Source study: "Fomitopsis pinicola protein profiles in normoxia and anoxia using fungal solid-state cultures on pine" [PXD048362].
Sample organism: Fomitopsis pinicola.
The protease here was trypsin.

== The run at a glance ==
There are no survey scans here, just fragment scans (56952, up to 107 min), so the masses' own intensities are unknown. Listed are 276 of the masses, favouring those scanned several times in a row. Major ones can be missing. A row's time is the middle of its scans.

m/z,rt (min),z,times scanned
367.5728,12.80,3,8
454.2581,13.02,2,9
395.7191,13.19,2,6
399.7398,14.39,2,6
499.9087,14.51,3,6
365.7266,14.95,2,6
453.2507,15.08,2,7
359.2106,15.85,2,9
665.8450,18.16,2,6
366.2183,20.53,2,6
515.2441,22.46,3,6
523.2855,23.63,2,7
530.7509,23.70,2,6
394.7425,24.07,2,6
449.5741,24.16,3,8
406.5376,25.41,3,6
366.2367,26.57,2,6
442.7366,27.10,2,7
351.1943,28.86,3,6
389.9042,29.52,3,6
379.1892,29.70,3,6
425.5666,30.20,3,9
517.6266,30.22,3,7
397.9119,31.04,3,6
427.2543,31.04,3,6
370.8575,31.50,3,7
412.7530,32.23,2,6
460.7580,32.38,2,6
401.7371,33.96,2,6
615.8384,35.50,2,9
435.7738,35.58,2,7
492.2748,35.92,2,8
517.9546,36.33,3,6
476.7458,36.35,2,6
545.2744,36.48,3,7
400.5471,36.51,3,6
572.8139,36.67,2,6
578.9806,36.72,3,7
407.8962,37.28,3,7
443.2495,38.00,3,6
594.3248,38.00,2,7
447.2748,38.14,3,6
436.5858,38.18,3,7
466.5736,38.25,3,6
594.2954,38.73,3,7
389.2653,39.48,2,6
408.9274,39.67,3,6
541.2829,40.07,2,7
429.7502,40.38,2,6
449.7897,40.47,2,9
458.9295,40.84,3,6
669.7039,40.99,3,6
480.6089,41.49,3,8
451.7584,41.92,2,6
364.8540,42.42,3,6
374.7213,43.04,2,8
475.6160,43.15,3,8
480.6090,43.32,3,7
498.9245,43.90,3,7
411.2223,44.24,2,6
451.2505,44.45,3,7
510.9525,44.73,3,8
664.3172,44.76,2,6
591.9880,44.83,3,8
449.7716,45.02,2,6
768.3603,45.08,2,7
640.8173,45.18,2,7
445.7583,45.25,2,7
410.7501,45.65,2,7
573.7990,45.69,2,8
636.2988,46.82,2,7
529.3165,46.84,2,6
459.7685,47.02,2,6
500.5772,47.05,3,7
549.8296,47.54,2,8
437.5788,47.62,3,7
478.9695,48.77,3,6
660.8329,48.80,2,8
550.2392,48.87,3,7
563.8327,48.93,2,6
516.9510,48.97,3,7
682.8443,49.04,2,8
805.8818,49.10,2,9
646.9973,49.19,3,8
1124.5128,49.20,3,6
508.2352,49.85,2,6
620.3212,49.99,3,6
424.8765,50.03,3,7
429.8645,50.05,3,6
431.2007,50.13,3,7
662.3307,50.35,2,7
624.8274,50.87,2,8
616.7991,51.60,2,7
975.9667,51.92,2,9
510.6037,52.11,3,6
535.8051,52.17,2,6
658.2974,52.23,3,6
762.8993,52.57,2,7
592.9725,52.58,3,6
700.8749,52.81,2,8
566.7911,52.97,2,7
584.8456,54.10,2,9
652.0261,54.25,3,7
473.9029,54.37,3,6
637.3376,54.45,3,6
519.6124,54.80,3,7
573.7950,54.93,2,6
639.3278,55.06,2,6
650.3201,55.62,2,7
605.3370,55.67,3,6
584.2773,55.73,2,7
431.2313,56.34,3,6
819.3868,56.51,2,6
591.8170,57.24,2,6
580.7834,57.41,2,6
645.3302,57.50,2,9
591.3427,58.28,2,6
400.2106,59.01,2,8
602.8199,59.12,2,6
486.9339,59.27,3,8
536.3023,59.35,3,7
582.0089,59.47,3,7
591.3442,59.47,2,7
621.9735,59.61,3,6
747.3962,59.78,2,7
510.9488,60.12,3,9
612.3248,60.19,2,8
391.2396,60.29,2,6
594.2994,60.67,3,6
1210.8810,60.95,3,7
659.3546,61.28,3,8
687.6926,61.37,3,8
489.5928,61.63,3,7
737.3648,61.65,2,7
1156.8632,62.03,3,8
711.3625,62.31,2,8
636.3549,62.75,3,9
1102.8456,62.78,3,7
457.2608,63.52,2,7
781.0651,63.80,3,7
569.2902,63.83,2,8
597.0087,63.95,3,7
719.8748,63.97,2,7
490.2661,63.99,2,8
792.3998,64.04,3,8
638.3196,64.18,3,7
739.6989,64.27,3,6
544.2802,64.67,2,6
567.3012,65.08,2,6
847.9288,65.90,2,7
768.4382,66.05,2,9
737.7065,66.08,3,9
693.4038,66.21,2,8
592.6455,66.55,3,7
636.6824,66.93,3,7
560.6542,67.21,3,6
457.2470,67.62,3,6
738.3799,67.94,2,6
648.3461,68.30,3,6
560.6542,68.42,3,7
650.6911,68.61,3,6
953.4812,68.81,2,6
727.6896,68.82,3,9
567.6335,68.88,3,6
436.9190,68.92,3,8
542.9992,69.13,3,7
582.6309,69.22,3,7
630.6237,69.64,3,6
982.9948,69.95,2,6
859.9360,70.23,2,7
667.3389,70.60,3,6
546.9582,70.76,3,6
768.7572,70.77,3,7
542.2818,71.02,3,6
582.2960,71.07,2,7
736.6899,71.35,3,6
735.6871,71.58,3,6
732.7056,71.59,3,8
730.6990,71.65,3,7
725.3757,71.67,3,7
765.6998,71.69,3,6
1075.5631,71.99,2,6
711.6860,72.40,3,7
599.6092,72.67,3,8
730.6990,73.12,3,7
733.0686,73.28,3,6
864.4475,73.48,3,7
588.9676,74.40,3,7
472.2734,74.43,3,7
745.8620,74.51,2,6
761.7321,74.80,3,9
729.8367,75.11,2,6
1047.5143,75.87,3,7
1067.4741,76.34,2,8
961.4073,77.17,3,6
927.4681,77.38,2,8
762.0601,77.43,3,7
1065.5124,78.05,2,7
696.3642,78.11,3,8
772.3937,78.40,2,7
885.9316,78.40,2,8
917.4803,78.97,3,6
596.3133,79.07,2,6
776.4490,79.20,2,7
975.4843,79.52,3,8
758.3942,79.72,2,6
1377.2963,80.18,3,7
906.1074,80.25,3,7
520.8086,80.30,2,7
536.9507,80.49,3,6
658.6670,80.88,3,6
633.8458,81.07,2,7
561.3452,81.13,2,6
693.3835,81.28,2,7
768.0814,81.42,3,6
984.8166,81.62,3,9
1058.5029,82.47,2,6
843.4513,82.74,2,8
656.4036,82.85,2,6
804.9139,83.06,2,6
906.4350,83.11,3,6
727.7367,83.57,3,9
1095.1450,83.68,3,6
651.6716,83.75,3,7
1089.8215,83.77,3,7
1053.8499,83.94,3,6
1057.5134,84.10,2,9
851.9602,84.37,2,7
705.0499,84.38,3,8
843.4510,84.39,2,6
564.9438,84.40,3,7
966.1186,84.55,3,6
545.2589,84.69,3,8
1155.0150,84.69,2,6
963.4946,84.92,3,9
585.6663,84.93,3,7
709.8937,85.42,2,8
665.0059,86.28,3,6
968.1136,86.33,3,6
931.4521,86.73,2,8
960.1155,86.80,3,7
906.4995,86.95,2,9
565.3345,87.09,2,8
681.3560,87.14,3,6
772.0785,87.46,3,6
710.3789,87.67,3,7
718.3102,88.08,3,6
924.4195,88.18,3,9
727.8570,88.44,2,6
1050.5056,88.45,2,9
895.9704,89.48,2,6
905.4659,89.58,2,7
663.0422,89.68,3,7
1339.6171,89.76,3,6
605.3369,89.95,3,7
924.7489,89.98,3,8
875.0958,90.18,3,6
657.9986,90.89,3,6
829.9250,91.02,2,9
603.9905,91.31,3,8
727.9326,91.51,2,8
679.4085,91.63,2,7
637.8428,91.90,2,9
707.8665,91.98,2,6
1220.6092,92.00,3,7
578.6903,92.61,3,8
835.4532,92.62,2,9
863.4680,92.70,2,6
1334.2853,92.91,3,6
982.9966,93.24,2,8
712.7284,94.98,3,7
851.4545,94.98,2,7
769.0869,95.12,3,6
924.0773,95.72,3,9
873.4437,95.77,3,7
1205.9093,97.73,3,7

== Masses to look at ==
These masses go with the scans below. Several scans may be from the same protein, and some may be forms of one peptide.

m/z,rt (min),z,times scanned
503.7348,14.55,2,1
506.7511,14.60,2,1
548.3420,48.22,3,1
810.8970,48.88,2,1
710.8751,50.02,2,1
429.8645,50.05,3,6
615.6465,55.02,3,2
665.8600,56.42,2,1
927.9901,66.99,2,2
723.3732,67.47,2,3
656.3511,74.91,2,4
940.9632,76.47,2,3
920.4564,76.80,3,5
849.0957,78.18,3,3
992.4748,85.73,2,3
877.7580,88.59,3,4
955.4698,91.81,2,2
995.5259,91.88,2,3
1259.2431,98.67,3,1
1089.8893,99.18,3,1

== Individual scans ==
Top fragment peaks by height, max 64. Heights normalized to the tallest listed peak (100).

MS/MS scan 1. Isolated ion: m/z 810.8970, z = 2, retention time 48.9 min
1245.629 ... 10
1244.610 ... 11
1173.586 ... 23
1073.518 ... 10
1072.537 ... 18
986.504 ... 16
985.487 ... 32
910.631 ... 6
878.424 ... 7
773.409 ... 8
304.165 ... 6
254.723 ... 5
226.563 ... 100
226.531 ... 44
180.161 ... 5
Assigned peaks:
304.165,y(2)
773.409,y(6)
985.487,y(8)
1072.537,y(9)
1173.586,y(10)
1244.610,y(11)
Interpretation: AGTFATSPDIEVQER, fairly high
Protein: AP-3 complex subunit delta (FOMPIDRAFT_1022378, S8FYU2, Fomitopsis schrenkii)

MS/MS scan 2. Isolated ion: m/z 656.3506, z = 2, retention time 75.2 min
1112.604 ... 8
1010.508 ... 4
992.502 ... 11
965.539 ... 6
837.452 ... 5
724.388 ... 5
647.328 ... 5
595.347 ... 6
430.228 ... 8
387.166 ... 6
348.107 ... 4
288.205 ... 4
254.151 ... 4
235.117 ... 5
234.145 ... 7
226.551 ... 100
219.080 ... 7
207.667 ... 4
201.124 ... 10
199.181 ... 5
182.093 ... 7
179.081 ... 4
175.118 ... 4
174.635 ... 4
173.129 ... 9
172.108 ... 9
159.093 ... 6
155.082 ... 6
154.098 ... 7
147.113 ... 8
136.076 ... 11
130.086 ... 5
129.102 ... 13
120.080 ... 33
Assigned peaks:
120.080,Imm-F
129.102,y(1)-H2O
130.086,y(1)-NH3
147.113,y(1)
172.108,a(2)
182.093,b(2)-H2O
234.145,y(2)
387.166,b(4)-NH3
595.347,y(5)
724.388,y(6)
965.539,y(9)
1112.604,y(10)
Interpretation: QAFGAIEFTLSK, high
Protein: DUF1793-domain-containing protein (FOMPIDRAFT_1054860, S8EYX6, Fomitopsis schrenkii)

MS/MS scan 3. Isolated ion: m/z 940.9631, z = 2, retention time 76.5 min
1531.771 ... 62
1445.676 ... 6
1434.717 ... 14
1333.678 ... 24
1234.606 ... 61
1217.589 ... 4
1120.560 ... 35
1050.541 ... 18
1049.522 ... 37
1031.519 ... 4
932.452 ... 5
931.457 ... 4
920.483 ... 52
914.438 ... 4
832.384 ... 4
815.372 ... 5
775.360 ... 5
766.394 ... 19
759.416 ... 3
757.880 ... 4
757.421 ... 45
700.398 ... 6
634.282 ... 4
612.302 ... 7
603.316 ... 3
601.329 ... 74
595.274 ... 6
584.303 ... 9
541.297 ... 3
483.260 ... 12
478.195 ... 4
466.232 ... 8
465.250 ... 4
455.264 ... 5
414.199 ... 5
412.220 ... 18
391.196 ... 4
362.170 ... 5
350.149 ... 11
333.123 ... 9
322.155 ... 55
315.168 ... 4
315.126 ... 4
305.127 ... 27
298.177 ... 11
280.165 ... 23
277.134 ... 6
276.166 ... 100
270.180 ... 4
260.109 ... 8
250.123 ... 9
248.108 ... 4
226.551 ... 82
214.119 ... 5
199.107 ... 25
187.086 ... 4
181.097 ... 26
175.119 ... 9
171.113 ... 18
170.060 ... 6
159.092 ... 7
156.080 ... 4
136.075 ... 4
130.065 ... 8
Assigned peaks:
136.075,Imm-Y
159.092,Imm-W
171.113,internal-PT-CO
175.119,y(1)
181.097,internal-PT-H2O
199.107,internal-PT
214.119,internal-VN
276.166,y(2)
280.165,internal-PTV-H2O
298.177,internal-PTV
315.168,internal-TVN
322.155,a(2)
350.149,b(2)
362.170,internal-YPT
391.196,y(3)
412.220,internal-PTVN
414.199,internal-VNAE
478.195,internal-NAEY
584.303,y(5)-NH3
601.329,y(5)
612.302,internal-PTVNAE
700.398,y(6)
757.421,y(7)
757.880,y(14)-NH3^2
766.394,y(14)^2
815.372,b(7)-NH3
920.483,y(8)
932.452,p-NH3^2
1031.519,y(9)-H2O
1049.522,y(9)
1120.560,y(10)
1217.589,y(11)-NH3
1234.606,y(11)
1333.678,y(12)
1434.717,y(13)
1531.771,y(14)
Interpretation: WYPTVNAEYGVPLDTR, high
Protein: DUF1793-domain-containing protein (FOMPIDRAFT_1054860, S8EYX6, Fomitopsis schrenkii)

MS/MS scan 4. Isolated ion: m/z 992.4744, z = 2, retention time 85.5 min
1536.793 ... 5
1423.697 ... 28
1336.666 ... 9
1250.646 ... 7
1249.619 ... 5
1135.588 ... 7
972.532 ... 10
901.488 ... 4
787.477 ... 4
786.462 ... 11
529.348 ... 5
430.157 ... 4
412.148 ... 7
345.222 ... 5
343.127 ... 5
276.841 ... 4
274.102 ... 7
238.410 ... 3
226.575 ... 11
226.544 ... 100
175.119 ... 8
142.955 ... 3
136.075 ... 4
Assigned peaks:
136.075,Imm-Y
175.119,y(1)
274.102,b(3)
343.127,b(4)-H2O
345.222,y(3)
430.157,b(5)-H2O
529.348,y(5)
786.462,y(7)
901.488,y(8)
972.532,y(9)
1135.588,y(10)
1249.619,y(11)
1336.666,y(12)
1423.697,y(13)
1536.793,y(14)
Interpretation: SDASSISSNYADWAALAVR, high
Protein: DUF1793-domain-containing protein (FOMPIDRAFT_1054860, S8EYX6, Fomitopsis schrenkii)

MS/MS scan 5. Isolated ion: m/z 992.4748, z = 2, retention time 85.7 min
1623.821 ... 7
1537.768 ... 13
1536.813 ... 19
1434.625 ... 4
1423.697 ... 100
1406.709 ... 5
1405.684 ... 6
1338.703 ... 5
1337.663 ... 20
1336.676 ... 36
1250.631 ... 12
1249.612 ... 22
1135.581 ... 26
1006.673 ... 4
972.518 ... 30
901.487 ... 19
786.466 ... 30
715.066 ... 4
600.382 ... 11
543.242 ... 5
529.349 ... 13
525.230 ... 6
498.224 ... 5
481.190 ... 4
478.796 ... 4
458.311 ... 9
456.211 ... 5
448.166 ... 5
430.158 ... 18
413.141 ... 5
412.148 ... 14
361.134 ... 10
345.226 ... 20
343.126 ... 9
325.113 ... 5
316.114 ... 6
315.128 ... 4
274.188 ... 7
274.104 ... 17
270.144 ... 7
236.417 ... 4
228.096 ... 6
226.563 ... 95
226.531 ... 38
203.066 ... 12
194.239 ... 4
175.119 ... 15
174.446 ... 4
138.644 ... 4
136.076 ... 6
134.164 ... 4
The same precursor as scan 4 and at about the same time. Recurring here: scan 4's y(5), y(7), y(8), y(9), y(10), y(11), y(12) and y(13).
Assigned peaks:
136.076,Imm-Y
175.119,y(1)
203.066,b(2)
274.104,b(3)
274.188,y(2)
343.126,b(4)-H2O
345.226,y(3)
361.134,b(4)
430.158,b(5)-H2O
448.166,b(5)
458.311,y(4)
529.349,y(5)
543.242,b(6)-H2O
600.382,y(6)
786.466,y(7)
901.487,y(8)
972.518,y(9)
1135.581,y(10)
1249.612,y(11)
1336.676,y(12)
1405.684,y(13)-H2O
1423.697,y(13)
1623.821,y(15)
Interpretation: SDASSISSNYADWAALAVR, high
Protein: DUF1793-domain-containing protein (FOMPIDRAFT_1054860, S8EYX6, Fomitopsis schrenkii)

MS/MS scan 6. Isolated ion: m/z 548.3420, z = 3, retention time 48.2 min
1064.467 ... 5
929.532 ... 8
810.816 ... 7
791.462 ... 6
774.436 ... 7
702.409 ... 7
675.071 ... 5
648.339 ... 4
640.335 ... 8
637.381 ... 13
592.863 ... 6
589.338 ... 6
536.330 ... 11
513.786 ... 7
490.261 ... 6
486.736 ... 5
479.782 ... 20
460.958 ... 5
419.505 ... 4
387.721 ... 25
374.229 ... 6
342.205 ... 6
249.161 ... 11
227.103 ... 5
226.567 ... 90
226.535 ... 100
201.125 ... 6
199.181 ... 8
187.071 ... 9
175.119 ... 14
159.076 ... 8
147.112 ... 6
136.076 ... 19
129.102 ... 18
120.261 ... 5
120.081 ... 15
Assigned peaks:
129.102,y(1)-H2O
147.112,y(1)
387.721,b(8)^2
479.782,b(10)^2
536.330,b(11)^2
592.863,b(12)^2
637.381,b(7)
774.436,b(8)
Interpretation: ARPVVGGHLALLALQK, fairly high
Protein: DUF1793-domain-containing protein (FOMPIDRAFT_1054860, S8EYX6, Fomitopsis schrenkii)

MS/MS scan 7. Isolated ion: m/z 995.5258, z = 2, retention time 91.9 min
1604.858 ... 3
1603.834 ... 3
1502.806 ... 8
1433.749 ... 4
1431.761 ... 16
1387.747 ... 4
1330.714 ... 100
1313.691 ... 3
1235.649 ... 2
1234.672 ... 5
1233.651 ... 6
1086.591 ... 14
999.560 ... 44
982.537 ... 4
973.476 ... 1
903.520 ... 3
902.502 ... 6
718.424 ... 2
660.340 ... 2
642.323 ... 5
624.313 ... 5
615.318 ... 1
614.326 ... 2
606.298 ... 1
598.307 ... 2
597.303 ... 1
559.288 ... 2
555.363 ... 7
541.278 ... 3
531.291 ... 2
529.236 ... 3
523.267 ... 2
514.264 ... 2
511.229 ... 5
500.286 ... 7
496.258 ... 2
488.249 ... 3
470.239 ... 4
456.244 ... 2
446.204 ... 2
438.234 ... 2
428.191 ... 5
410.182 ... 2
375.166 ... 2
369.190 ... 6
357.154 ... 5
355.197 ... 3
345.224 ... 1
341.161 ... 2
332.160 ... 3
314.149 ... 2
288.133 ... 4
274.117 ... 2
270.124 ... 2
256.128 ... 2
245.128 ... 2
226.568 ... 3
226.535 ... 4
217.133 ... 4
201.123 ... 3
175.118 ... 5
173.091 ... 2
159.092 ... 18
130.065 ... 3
Assigned peaks:
159.092,Imm-W
173.091,internal-TA
175.118,y(1)
201.123,b(2)
217.133,internal-PF-CO
245.128,internal-PF
270.124,internal-WT-H2O
274.117,internal-SW
288.133,internal-WT
314.149,internal-PFS-H2O
332.160,internal-PFS
345.224,y(3)
357.154,internal-SWT-H2O
369.190,b(3)-H2O
375.166,internal-SWT
446.204,internal-SWTA
470.239,b(4)-H2O
488.249,b(4)
500.286,y(9)^2
531.291,a(5)
541.278,b(5)-H2O
555.363,y(5)
559.288,b(5)
642.323,b(6)-H2O
660.340,b(6)
718.424,y(6)
902.502,y(8)
973.476,b(9)-H2O
982.537,y(9)-NH3
999.560,y(9)
1086.591,y(10)
1233.651,y(11)
1313.691,y(12)-NH3
1330.714,y(12)
1431.761,y(13)
1502.806,y(14)
1603.834,y(15)
Interpretation: LSWTATPFSPPSYPLAVR, high
Protein: DUF1793-domain-containing protein (FOMPIDRAFT_1054860, S8EYX6, Fomitopsis schrenkii)

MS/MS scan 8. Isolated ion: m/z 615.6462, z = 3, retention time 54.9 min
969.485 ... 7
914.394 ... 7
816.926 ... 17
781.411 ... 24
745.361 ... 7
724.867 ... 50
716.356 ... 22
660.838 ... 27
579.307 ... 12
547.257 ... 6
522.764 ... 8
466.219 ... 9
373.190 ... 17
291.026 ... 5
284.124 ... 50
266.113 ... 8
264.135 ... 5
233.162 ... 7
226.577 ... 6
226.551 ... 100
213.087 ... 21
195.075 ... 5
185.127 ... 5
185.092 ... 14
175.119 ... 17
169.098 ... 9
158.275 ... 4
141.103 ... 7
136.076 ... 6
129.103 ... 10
Assigned peaks:
136.076,Imm-Y
141.103,internal-PA-CO
169.098,internal-PA
175.119,y(1)
185.092,a(2)
185.127,internal-AI
195.075,b(2)-H2O
213.087,b(2)
266.113,b(3)-H2O
284.124,b(3)
373.190,y(6)^2
466.219,y(8)^2
522.764,y(9)^2
579.307,y(10)^2
660.838,y(11)^2
716.356,y(12)-NH3^2
724.867,y(12)^2
781.411,y(13)^2
816.926,y(14)^2
Interpretation: DPAIQYIIADNGRQDR, high
Protein: DUF1793-domain-containing protein (FOMPIDRAFT_1054860, S8EYX6, Fomitopsis schrenkii)

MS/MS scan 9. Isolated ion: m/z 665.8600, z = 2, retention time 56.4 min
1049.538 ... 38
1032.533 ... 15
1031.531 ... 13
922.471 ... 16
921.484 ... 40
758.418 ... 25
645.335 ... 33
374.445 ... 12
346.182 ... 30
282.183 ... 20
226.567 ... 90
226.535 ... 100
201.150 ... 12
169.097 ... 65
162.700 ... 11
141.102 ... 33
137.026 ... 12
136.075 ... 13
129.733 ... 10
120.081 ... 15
Assigned peaks:
136.075,Imm-Y
141.102,a(2)
169.097,b(2)
282.183,b(3)
346.182,y(3)
645.335,y(6)
758.418,y(7)
921.484,y(8)
1031.531,y(9)-H2O
1032.533,y(9)-H2O+i
1049.538,y(9)
Interpretation: PAIQYIIADNGR, high
Protein: DUF1793-domain-containing protein (FOMPIDRAFT_1054860, S8EYX6, Fomitopsis schrenkii)

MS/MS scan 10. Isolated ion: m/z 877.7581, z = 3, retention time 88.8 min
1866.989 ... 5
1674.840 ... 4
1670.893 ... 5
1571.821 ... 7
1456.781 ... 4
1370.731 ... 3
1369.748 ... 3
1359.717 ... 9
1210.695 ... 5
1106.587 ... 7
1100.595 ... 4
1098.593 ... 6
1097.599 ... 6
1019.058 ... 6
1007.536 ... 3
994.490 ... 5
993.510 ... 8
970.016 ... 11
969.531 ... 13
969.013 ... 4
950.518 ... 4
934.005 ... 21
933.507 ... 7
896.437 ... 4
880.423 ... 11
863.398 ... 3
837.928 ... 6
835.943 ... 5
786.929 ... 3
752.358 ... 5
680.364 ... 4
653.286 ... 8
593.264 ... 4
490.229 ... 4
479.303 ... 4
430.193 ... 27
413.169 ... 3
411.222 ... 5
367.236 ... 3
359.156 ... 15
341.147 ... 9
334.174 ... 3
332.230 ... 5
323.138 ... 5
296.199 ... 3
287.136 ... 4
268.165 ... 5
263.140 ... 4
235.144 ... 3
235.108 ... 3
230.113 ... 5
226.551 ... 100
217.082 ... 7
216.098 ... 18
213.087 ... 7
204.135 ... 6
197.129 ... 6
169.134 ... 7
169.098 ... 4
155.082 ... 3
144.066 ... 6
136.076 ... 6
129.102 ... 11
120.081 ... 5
Assigned peaks:
120.081,Imm-F
136.076,Imm-Y
217.082,b(2)
287.136,y(2)-NH3
490.229,y(4)
653.286,y(5)
680.364,y(12)^2
752.358,y(6)
863.398,y(7)-NH3
880.423,y(7)
993.510,y(8)
1106.587,y(9)
1359.717,y(12)
Interpretation: SEIFSTYSDNQPGVLIQVYEGER, fairly high
Protein: Transcriptional coregulator SSA1 (DAEQUDRAFT_812313, A0A165PFM6, Daedalea quercina)

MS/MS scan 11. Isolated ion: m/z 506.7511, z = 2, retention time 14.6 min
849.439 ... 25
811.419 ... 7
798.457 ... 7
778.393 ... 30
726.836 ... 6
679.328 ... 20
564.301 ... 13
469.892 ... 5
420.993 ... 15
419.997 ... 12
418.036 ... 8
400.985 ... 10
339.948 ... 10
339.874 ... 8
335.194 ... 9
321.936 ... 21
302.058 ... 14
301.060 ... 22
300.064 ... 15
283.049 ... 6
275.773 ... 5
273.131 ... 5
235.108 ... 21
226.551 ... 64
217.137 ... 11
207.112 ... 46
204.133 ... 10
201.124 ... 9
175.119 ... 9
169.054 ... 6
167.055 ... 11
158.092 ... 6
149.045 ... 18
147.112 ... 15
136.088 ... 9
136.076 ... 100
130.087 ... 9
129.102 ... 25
Assigned peaks:
129.102,y(1)-H2O
130.087,y(1)-NH3
136.076,Imm-Y
147.112,y(1)
207.112,a(2)
235.108,b(2)
335.194,y(3)
564.301,y(5)
679.328,y(6)
778.393,y(7)
849.439,y(8)
Interpretation: YAVDTQSTK, high
Protein: NAD-binding protein (FOMPIDRAFT_79861, S8F5T6, Fomitopsis schrenkii)

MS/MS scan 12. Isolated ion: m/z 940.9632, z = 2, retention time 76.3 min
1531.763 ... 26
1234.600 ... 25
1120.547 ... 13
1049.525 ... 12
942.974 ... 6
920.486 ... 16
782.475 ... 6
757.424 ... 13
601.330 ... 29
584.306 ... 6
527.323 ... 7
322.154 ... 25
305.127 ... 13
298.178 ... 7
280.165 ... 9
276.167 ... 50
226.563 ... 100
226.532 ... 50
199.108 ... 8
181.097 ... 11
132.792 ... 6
The same precursor as scan 3 and at about the same time. Shared peaks include scan 3's y(2), y(5), y(7), y(8), y(9), y(10), y(11) and y(14).
Assigned peaks:
181.097,internal-PT-H2O
199.108,internal-PT
276.167,y(2)
280.165,internal-PTV-H2O
298.178,internal-PTV
322.154,a(2)
584.306,y(5)-NH3
601.330,y(5)
757.424,y(7)
920.486,y(8)
1049.525,y(9)
1120.547,y(10)
1234.600,y(11)
1531.763,y(14)
Interpretation: WYPTVNAEYGVPLDTR, high
Protein: DUF1793-domain-containing protein (FOMPIDRAFT_1054860, S8EYX6, Fomitopsis schrenkii)

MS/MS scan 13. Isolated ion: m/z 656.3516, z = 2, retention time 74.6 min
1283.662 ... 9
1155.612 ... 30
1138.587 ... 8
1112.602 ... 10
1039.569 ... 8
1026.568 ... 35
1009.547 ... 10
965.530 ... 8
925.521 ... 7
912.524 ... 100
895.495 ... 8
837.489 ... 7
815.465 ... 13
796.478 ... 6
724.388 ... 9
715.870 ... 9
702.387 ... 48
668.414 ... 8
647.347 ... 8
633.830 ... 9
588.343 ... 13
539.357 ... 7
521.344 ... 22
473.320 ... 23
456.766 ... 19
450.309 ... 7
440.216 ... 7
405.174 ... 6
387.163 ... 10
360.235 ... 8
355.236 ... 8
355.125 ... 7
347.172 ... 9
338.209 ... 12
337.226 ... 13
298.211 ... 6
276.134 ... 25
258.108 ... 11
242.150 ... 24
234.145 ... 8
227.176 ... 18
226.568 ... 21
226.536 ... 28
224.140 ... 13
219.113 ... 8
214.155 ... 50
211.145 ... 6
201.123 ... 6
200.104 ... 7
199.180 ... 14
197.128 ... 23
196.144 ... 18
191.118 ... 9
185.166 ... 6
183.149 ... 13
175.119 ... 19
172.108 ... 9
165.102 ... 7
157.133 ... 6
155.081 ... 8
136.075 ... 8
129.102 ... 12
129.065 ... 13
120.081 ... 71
Same precursor as scan 2. The peaks in common include scan 2's y(2), y(6), y(9) and y(10).
Assigned peaks:
120.081,Imm-F
129.102,y(1)-H2O
172.108,a(2)
200.104,b(2)
234.145,y(2)
347.172,b(3)
387.163,b(4)-NH3
647.347,p-H2O^2
724.388,y(6)
965.530,y(9)
1112.602,y(10)
Interpretation: QAFGAIEFTLSK, fairly high
Protein: DUF1793-domain-containing protein (FOMPIDRAFT_1054860, S8EYX6, Fomitopsis schrenkii)
Probably mixed in: QIILAFQENPINDLGKR/3 at m/z 657.03, with y(1) 175.119, b(2) 242.150, b(3) 355.236, y(3) 360.235, y(4) 473.320, b(5) 539.357, y(5) 588.343, y(6) 702.387, y(8) 912.524, y(9) 1026.568, y(10) 1155.612

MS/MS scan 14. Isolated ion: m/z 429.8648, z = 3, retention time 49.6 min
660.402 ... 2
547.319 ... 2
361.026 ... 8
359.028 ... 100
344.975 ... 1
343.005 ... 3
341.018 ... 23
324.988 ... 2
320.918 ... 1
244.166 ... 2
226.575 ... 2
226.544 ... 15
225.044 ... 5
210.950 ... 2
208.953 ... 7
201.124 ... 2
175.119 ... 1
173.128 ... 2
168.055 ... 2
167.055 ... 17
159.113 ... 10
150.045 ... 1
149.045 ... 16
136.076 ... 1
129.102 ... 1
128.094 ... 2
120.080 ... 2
Assigned peaks: -
Interpretation: unassigned

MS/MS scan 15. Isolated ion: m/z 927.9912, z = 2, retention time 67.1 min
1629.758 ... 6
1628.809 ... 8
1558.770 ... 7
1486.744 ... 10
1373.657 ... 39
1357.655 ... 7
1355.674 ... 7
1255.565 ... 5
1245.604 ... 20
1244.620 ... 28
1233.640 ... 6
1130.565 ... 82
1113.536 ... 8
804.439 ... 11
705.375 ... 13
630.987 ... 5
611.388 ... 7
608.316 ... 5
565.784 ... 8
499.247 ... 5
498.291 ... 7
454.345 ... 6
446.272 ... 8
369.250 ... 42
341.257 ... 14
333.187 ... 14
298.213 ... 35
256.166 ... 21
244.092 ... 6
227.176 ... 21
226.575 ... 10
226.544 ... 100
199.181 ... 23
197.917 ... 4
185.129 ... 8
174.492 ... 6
Assigned peaks:
185.129,internal-IA
199.181,a(2)
227.176,b(2)
244.092,internal-EN
256.166,internal-IAA
298.213,b(3)
333.187,y(3)
341.257,a(4)
369.250,b(4)
446.272,y(4)
565.784,y(10)^2
611.388,b(6)
705.375,y(6)
804.439,y(7)
1113.536,y(10)-NH3
1130.565,y(10)
1244.620,y(11)
1373.657,y(12)
1486.744,y(13)
1628.809,y(15)
Interpretation: IIAAIENPNDVC[+57.0215]VISAR, fairly high
Protein: Small ribosomal subunit protein uS2 (RPS0, S8FGR9, Fomitopsis schrenkii)

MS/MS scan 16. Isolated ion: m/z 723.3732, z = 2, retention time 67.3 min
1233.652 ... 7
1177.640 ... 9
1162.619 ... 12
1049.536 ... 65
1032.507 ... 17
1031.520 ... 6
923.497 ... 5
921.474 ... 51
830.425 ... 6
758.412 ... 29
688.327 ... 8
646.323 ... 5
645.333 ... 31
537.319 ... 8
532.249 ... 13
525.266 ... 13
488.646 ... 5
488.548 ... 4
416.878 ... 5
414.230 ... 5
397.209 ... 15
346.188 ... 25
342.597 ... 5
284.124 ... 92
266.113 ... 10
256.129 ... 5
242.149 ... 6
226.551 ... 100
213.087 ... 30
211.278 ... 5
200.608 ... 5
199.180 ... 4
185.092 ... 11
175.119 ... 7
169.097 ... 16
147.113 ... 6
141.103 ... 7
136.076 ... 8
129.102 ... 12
Relative to scan 9, the neutral mass is about 115.03 Da heavier. The peaks in common include scan 9's y(3), y(6), y(7), y(8) and y(9). Moved by the same mass: that scan's b(2) to 284.124 (b(3) here), b(3) to 397.209 (b(4) here).
Assigned peaks:
136.076,Imm-Y
141.103,internal-PA-CO
169.097,internal-PA
175.119,y(1)
185.092,a(2)
213.087,b(2)
242.149,internal-IQ
256.129,a(3)
266.113,b(3)-H2O
284.124,b(3)
346.188,y(3)
397.209,b(4)
525.266,b(5)
532.249,y(5)
645.333,y(6)
688.327,b(6)
758.412,y(7)
921.474,y(8)
1031.520,y(9)-H2O
1032.507,y(9)-NH3
1049.536,y(9)
1162.619,y(10)
1233.652,y(11)
Interpretation: DPAIQYIIADNGR, high
Protein: DUF1793-domain-containing protein (FOMPIDRAFT_1054860, S8EYX6, Fomitopsis schrenkii)

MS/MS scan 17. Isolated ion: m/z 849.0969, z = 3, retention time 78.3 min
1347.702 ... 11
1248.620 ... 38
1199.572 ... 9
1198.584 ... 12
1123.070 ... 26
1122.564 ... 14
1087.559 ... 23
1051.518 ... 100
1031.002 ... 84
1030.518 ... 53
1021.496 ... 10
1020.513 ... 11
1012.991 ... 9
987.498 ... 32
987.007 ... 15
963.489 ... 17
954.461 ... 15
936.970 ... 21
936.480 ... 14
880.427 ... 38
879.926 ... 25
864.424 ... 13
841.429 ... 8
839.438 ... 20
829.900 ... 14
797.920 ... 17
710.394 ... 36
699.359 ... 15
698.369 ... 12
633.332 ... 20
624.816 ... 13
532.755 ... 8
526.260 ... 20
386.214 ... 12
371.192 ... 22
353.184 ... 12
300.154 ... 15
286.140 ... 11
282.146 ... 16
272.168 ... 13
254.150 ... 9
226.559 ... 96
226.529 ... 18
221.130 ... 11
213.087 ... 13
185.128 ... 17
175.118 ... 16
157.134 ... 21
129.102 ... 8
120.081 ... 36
Assigned peaks:
120.081,Imm-F
157.134,a(2)
175.118,y(1)
185.128,b(2)
213.087,internal-PD
272.168,y(2)
286.140,internal-GLD
386.214,y(3)
526.260,y(9)^2
624.816,b(13)^2
710.394,y(6)
839.438,y(7)
841.429,y(15)^2
864.424,b(9)
954.461,y(8)
963.489,b(10)
1020.513,b(11)
1030.518,y(19)^2
1031.002,b(20)^2
1051.518,y(9)
1198.584,y(10)
1248.620,b(13)
1347.702,b(14)
Interpretation: ALEDGHLGAVGLDVFPDEPQVNPR, high
Protein: 2-hydroxyacid dehydrogenase (DAEQUDRAFT_726353, A0A165QN86, Daedalea quercina)

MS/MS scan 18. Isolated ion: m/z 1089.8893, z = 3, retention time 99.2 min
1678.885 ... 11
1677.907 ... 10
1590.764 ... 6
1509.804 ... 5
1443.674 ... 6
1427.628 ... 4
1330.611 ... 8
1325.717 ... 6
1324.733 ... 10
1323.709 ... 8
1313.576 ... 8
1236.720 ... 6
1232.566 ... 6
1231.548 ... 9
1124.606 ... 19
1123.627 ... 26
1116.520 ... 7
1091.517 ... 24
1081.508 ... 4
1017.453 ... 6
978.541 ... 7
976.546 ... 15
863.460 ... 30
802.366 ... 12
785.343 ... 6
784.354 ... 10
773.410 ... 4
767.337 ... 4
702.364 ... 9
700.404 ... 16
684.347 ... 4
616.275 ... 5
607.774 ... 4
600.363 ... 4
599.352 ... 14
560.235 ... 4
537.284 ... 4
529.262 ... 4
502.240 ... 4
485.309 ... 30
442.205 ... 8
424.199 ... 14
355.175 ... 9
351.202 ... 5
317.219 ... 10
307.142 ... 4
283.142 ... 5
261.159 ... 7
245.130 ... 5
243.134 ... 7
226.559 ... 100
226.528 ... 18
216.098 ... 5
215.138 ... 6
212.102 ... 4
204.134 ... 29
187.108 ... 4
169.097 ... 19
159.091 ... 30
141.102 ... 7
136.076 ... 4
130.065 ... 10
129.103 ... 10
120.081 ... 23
Assigned peaks:
120.081,Imm-F
129.103,y(1)-H2O
136.076,Imm-Y
141.102,internal-PA-CO
159.091,Imm-W
169.097,internal-PA
187.108,y(2)-NH3
204.134,y(2)
212.102,internal-NP
215.138,a(2)
216.098,internal-NT
243.134,b(2)
245.130,internal-FP
261.159,internal-IF
283.142,internal-NPA
317.219,y(3)
355.175,internal-PAW
485.309,y(5)
599.352,y(6)
700.404,y(7)
702.364,internal-PAWSIF
784.354,b(8)-H2O
785.343,b(8)-NH3
802.366,b(8)
863.460,y(8)
976.546,y(9)
1017.453,b(10)
1116.520,b(11)
1123.627,y(10)
1231.548,b(12)
1236.720,y(11)
1313.576,b(13)-NH3
1330.611,b(13)
1443.674,b(14)
1509.804,y(13)
1590.764,b(15)
1677.907,y(15)
Interpretation: EISSDGNVNTVDVIFPAWSIFLYTNPAIGK, high
Protein: DUF1793-domain-containing protein (FOMPIDRAFT_1054860, S8EYX6, Fomitopsis schrenkii)

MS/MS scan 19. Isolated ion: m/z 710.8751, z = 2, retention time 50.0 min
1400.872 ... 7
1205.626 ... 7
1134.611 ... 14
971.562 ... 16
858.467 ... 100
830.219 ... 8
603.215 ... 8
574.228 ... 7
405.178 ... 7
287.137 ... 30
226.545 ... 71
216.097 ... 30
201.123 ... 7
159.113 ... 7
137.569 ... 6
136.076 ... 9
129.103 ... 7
Assigned peaks:
136.076,Imm-Y
216.097,b(2)
287.137,b(3)
858.467,y(8)
971.562,y(9)
1134.611,y(10)
Interpretation: TNAYLPATEVSVR, fairly high
Protein: O-methyltransferase family 3 protein (FOMPIDRAFT_1021124, S8FY16, Fomitopsis schrenkii)

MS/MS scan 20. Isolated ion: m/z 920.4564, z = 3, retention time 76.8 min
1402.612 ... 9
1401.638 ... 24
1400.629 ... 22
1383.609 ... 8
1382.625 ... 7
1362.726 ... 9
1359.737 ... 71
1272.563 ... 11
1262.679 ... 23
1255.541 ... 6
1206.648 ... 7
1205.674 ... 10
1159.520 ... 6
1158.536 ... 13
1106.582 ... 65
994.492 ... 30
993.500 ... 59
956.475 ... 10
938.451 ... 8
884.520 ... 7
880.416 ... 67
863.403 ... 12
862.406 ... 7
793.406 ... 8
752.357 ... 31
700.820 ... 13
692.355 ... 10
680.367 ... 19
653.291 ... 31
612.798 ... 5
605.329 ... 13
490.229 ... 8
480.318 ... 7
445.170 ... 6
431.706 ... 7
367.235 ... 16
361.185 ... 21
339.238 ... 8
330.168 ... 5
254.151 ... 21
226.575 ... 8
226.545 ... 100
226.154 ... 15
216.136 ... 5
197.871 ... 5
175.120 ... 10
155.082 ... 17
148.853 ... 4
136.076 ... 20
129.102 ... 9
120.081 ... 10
Relative to scan 10, this peptide measures about 128.09 Da heavier. Recurring here: that scan's y(4), y(5), y(6), y(7), y(8), y(9), y(12) and y(12)^2.
Assigned peaks:
120.081,Imm-F
136.076,Imm-Y
155.082,internal-PG
175.120,y(1)
216.136,b(2)
254.151,internal-PGV
330.168,internal-SEI
361.185,y(3)
367.235,internal-PGVL
431.706,y(7)-H2O^2
445.170,internal-SDNQ
480.318,internal-PGVLI
490.229,y(4)
605.329,b(5)
653.291,y(5)
680.367,y(12)^2
692.355,b(6)
700.820,b(12)^2
752.357,y(6)
793.406,b(7)
862.406,y(7)-H2O
863.403,y(7)-NH3
880.416,y(7)
938.451,b(8)-H2O
956.475,b(8)
993.500,y(8)
1106.582,y(9)
1158.536,b(10)
1205.674,y(10)
1255.541,b(11)-NH3
1262.679,y(11)
1272.563,b(11)
1359.737,y(12)
1382.625,b(12)-H2O
1383.609,b(12)-NH3
1400.629,b(12)
1401.638,b(12)+i
Interpretation: KSEIFSTYSDNQPGVLIQVYEGER, high
Protein: Transcriptional coregulator SSA1 (DAEQUDRAFT_812313, A0A165PFM6, Daedalea quercina)

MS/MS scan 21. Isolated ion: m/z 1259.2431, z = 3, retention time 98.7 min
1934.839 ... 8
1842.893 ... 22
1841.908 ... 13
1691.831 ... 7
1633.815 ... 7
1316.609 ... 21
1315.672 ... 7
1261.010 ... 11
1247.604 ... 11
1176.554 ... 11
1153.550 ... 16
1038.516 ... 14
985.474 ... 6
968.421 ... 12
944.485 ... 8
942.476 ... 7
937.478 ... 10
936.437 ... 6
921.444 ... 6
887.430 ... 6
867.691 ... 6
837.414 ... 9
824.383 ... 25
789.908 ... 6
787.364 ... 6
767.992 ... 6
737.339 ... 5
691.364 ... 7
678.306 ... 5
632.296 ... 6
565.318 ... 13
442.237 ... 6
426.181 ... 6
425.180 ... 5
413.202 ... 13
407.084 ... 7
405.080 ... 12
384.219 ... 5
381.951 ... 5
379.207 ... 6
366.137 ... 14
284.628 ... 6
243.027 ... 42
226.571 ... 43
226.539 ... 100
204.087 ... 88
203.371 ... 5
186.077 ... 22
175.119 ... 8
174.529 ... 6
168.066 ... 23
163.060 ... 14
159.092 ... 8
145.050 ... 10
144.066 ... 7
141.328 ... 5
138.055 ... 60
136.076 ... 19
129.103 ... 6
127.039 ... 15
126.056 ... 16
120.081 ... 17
Assigned peaks:
120.081,Imm-F
136.076,Imm-Y
175.119,y(1)
379.207,y(3)
565.318,y(5)
824.383,y(8)
921.444,y(17)^2
937.478,y(9)
1038.516,y(10)
1153.550,y(11)
1316.609,y(12)
1841.908,y(17)
Interpretation: DMFISALYAYASDGENNAPLSDLYDTISGDSVGFR selected as M+1, fairly high
Protein: DUF1793-domain-containing protein (FOMPIDRAFT_1054860, S8EYX6, Fomitopsis schrenkii)

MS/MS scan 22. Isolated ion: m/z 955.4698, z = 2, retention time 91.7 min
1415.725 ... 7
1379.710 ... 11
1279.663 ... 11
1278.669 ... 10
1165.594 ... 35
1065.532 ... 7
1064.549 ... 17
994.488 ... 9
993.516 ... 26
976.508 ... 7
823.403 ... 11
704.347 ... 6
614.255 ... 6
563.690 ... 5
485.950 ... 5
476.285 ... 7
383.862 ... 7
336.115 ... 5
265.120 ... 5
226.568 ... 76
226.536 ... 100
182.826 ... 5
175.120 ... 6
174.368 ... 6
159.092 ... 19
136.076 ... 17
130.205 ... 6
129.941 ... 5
Assigned peaks:
159.092,Imm-W
175.120,y(1)
476.285,y(4)
614.255,b(5)-H2O
823.403,y(7)
993.516,y(9)
1064.549,y(10)
1165.594,y(11)
1278.669,y(12)
1279.663,y(12)+i
Interpretation: TDWQTLTAGIMTDTTVR, high
Protein: DUF1793-domain-containing protein (FOMPIDRAFT_1054860, S8EYX6, Fomitopsis schrenkii)

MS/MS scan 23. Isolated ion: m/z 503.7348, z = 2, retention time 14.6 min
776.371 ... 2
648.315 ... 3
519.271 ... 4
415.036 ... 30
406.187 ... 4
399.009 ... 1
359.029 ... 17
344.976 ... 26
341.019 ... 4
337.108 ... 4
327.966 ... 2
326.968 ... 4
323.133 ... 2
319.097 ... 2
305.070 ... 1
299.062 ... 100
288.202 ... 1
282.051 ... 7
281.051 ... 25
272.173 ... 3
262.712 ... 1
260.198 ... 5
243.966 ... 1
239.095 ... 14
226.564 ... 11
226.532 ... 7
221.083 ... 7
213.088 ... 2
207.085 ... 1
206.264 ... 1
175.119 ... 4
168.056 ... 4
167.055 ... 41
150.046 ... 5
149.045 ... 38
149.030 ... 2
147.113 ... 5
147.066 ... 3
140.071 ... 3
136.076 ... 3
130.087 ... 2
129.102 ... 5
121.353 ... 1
Assigned peaks:
175.119,y(1)
213.088,b(2)-H2O
406.187,y(3)
519.271,y(4)
648.315,y(5)
776.371,y(6)
Interpretation: ETQELC[+57.0215]AR, fairly high
Protein: NAD-binding protein (FOMPIDRAFT_79861, S8F5T6, Fomitopsis schrenkii)

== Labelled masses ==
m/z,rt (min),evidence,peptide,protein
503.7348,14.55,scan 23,ETQELC[+57.0215]AR,NAD-binding protein (S8F5T6)
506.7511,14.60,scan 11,YAVDTQSTK,NAD-binding protein (S8F5T6)
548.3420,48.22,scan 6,ARPVVGGHLALLALQK,DUF1793-domain-containing protein (S8EYX6)
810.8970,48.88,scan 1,AGTFATSPDIEVQER,AP-3 complex subunit delta (S8FYU2)
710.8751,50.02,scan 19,TNAYLPATEVSVR,O-methyltransferase family 3 protein (S8FY16)
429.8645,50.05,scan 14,unlabelled,-
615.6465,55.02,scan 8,DPAIQYIIADNGRQDR,DUF1793-domain-containing protein (S8EYX6)
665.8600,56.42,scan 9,PAIQYIIADNGR,DUF1793-domain-containing protein (S8EYX6)
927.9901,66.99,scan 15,IIAAIENPNDVC[+57.0215]VISAR,RPS0
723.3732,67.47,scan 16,DPAIQYIIADNGR,DUF1793-domain-containing protein (S8EYX6)
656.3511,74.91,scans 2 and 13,QAFGAIEFTLSK,DUF1793-domain-containing protein (S8EYX6)
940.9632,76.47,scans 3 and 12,WYPTVNAEYGVPLDTR,DUF1793-domain-containing protein (S8EYX6)
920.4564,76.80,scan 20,KSEIFSTYSDNQPGVLIQVYEGER,Transcriptional coregulator SSA1 (A0A165PFM6)
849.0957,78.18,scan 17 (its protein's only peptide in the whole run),ALEDGHLGAVGLDVFPDEPQVNPR,2-hydroxyacid dehydrogenase (A0A165QN86) (rests on one peptide)
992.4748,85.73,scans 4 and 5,SDASSISSNYADWAALAVR,DUF1793-domain-containing protein (S8EYX6)
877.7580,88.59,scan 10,SEIFSTYSDNQPGVLIQVYEGER,Transcriptional coregulator SSA1 (A0A165PFM6)
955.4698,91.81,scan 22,TDWQTLTAGIMTDTTVR,DUF1793-domain-containing protein (S8EYX6)
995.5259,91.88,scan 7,LSWTATPFSPPSYPLAVR,DUF1793-domain-containing protein (S8EYX6)
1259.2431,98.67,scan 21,DMFISALYAYASDGENNAPLSDLYDTISGDSVGFR selected as M+1,DUF1793-domain-containing protein (S8EYX6)
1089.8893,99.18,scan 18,EISSDGNVNTVDVIFPAWSIFLYTNPAIGK,DUF1793-domain-containing protein (S8EYX6)

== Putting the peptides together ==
- Scans 2, 3, 4, 5, 6, 7, 8, 9, 12, 13, 16, 18, 21 and 22: 11 peptides of DUF1793-domain-containing protein (FOMPIDRAFT_1054860, S8EYX6, Fomitopsis schrenkii). These scans cover residues 19-36, 282-297, 335-365, 382-411, 606-621 and 627-694 of its 718 residues.
- Scans 10 and 20: 2 peptides of Transcriptional coregulator SSA1 (DAEQUDRAFT_812313, A0A165PFM6, Daedalea quercina). These scans cover residues 424-447 of its 650 residues.
- Scans 11 and 23: 2 peptides of NAD-binding protein (FOMPIDRAFT_79861, S8F5T6, Fomitopsis schrenkii). These scans cover residues 218-234 of its 345 residues.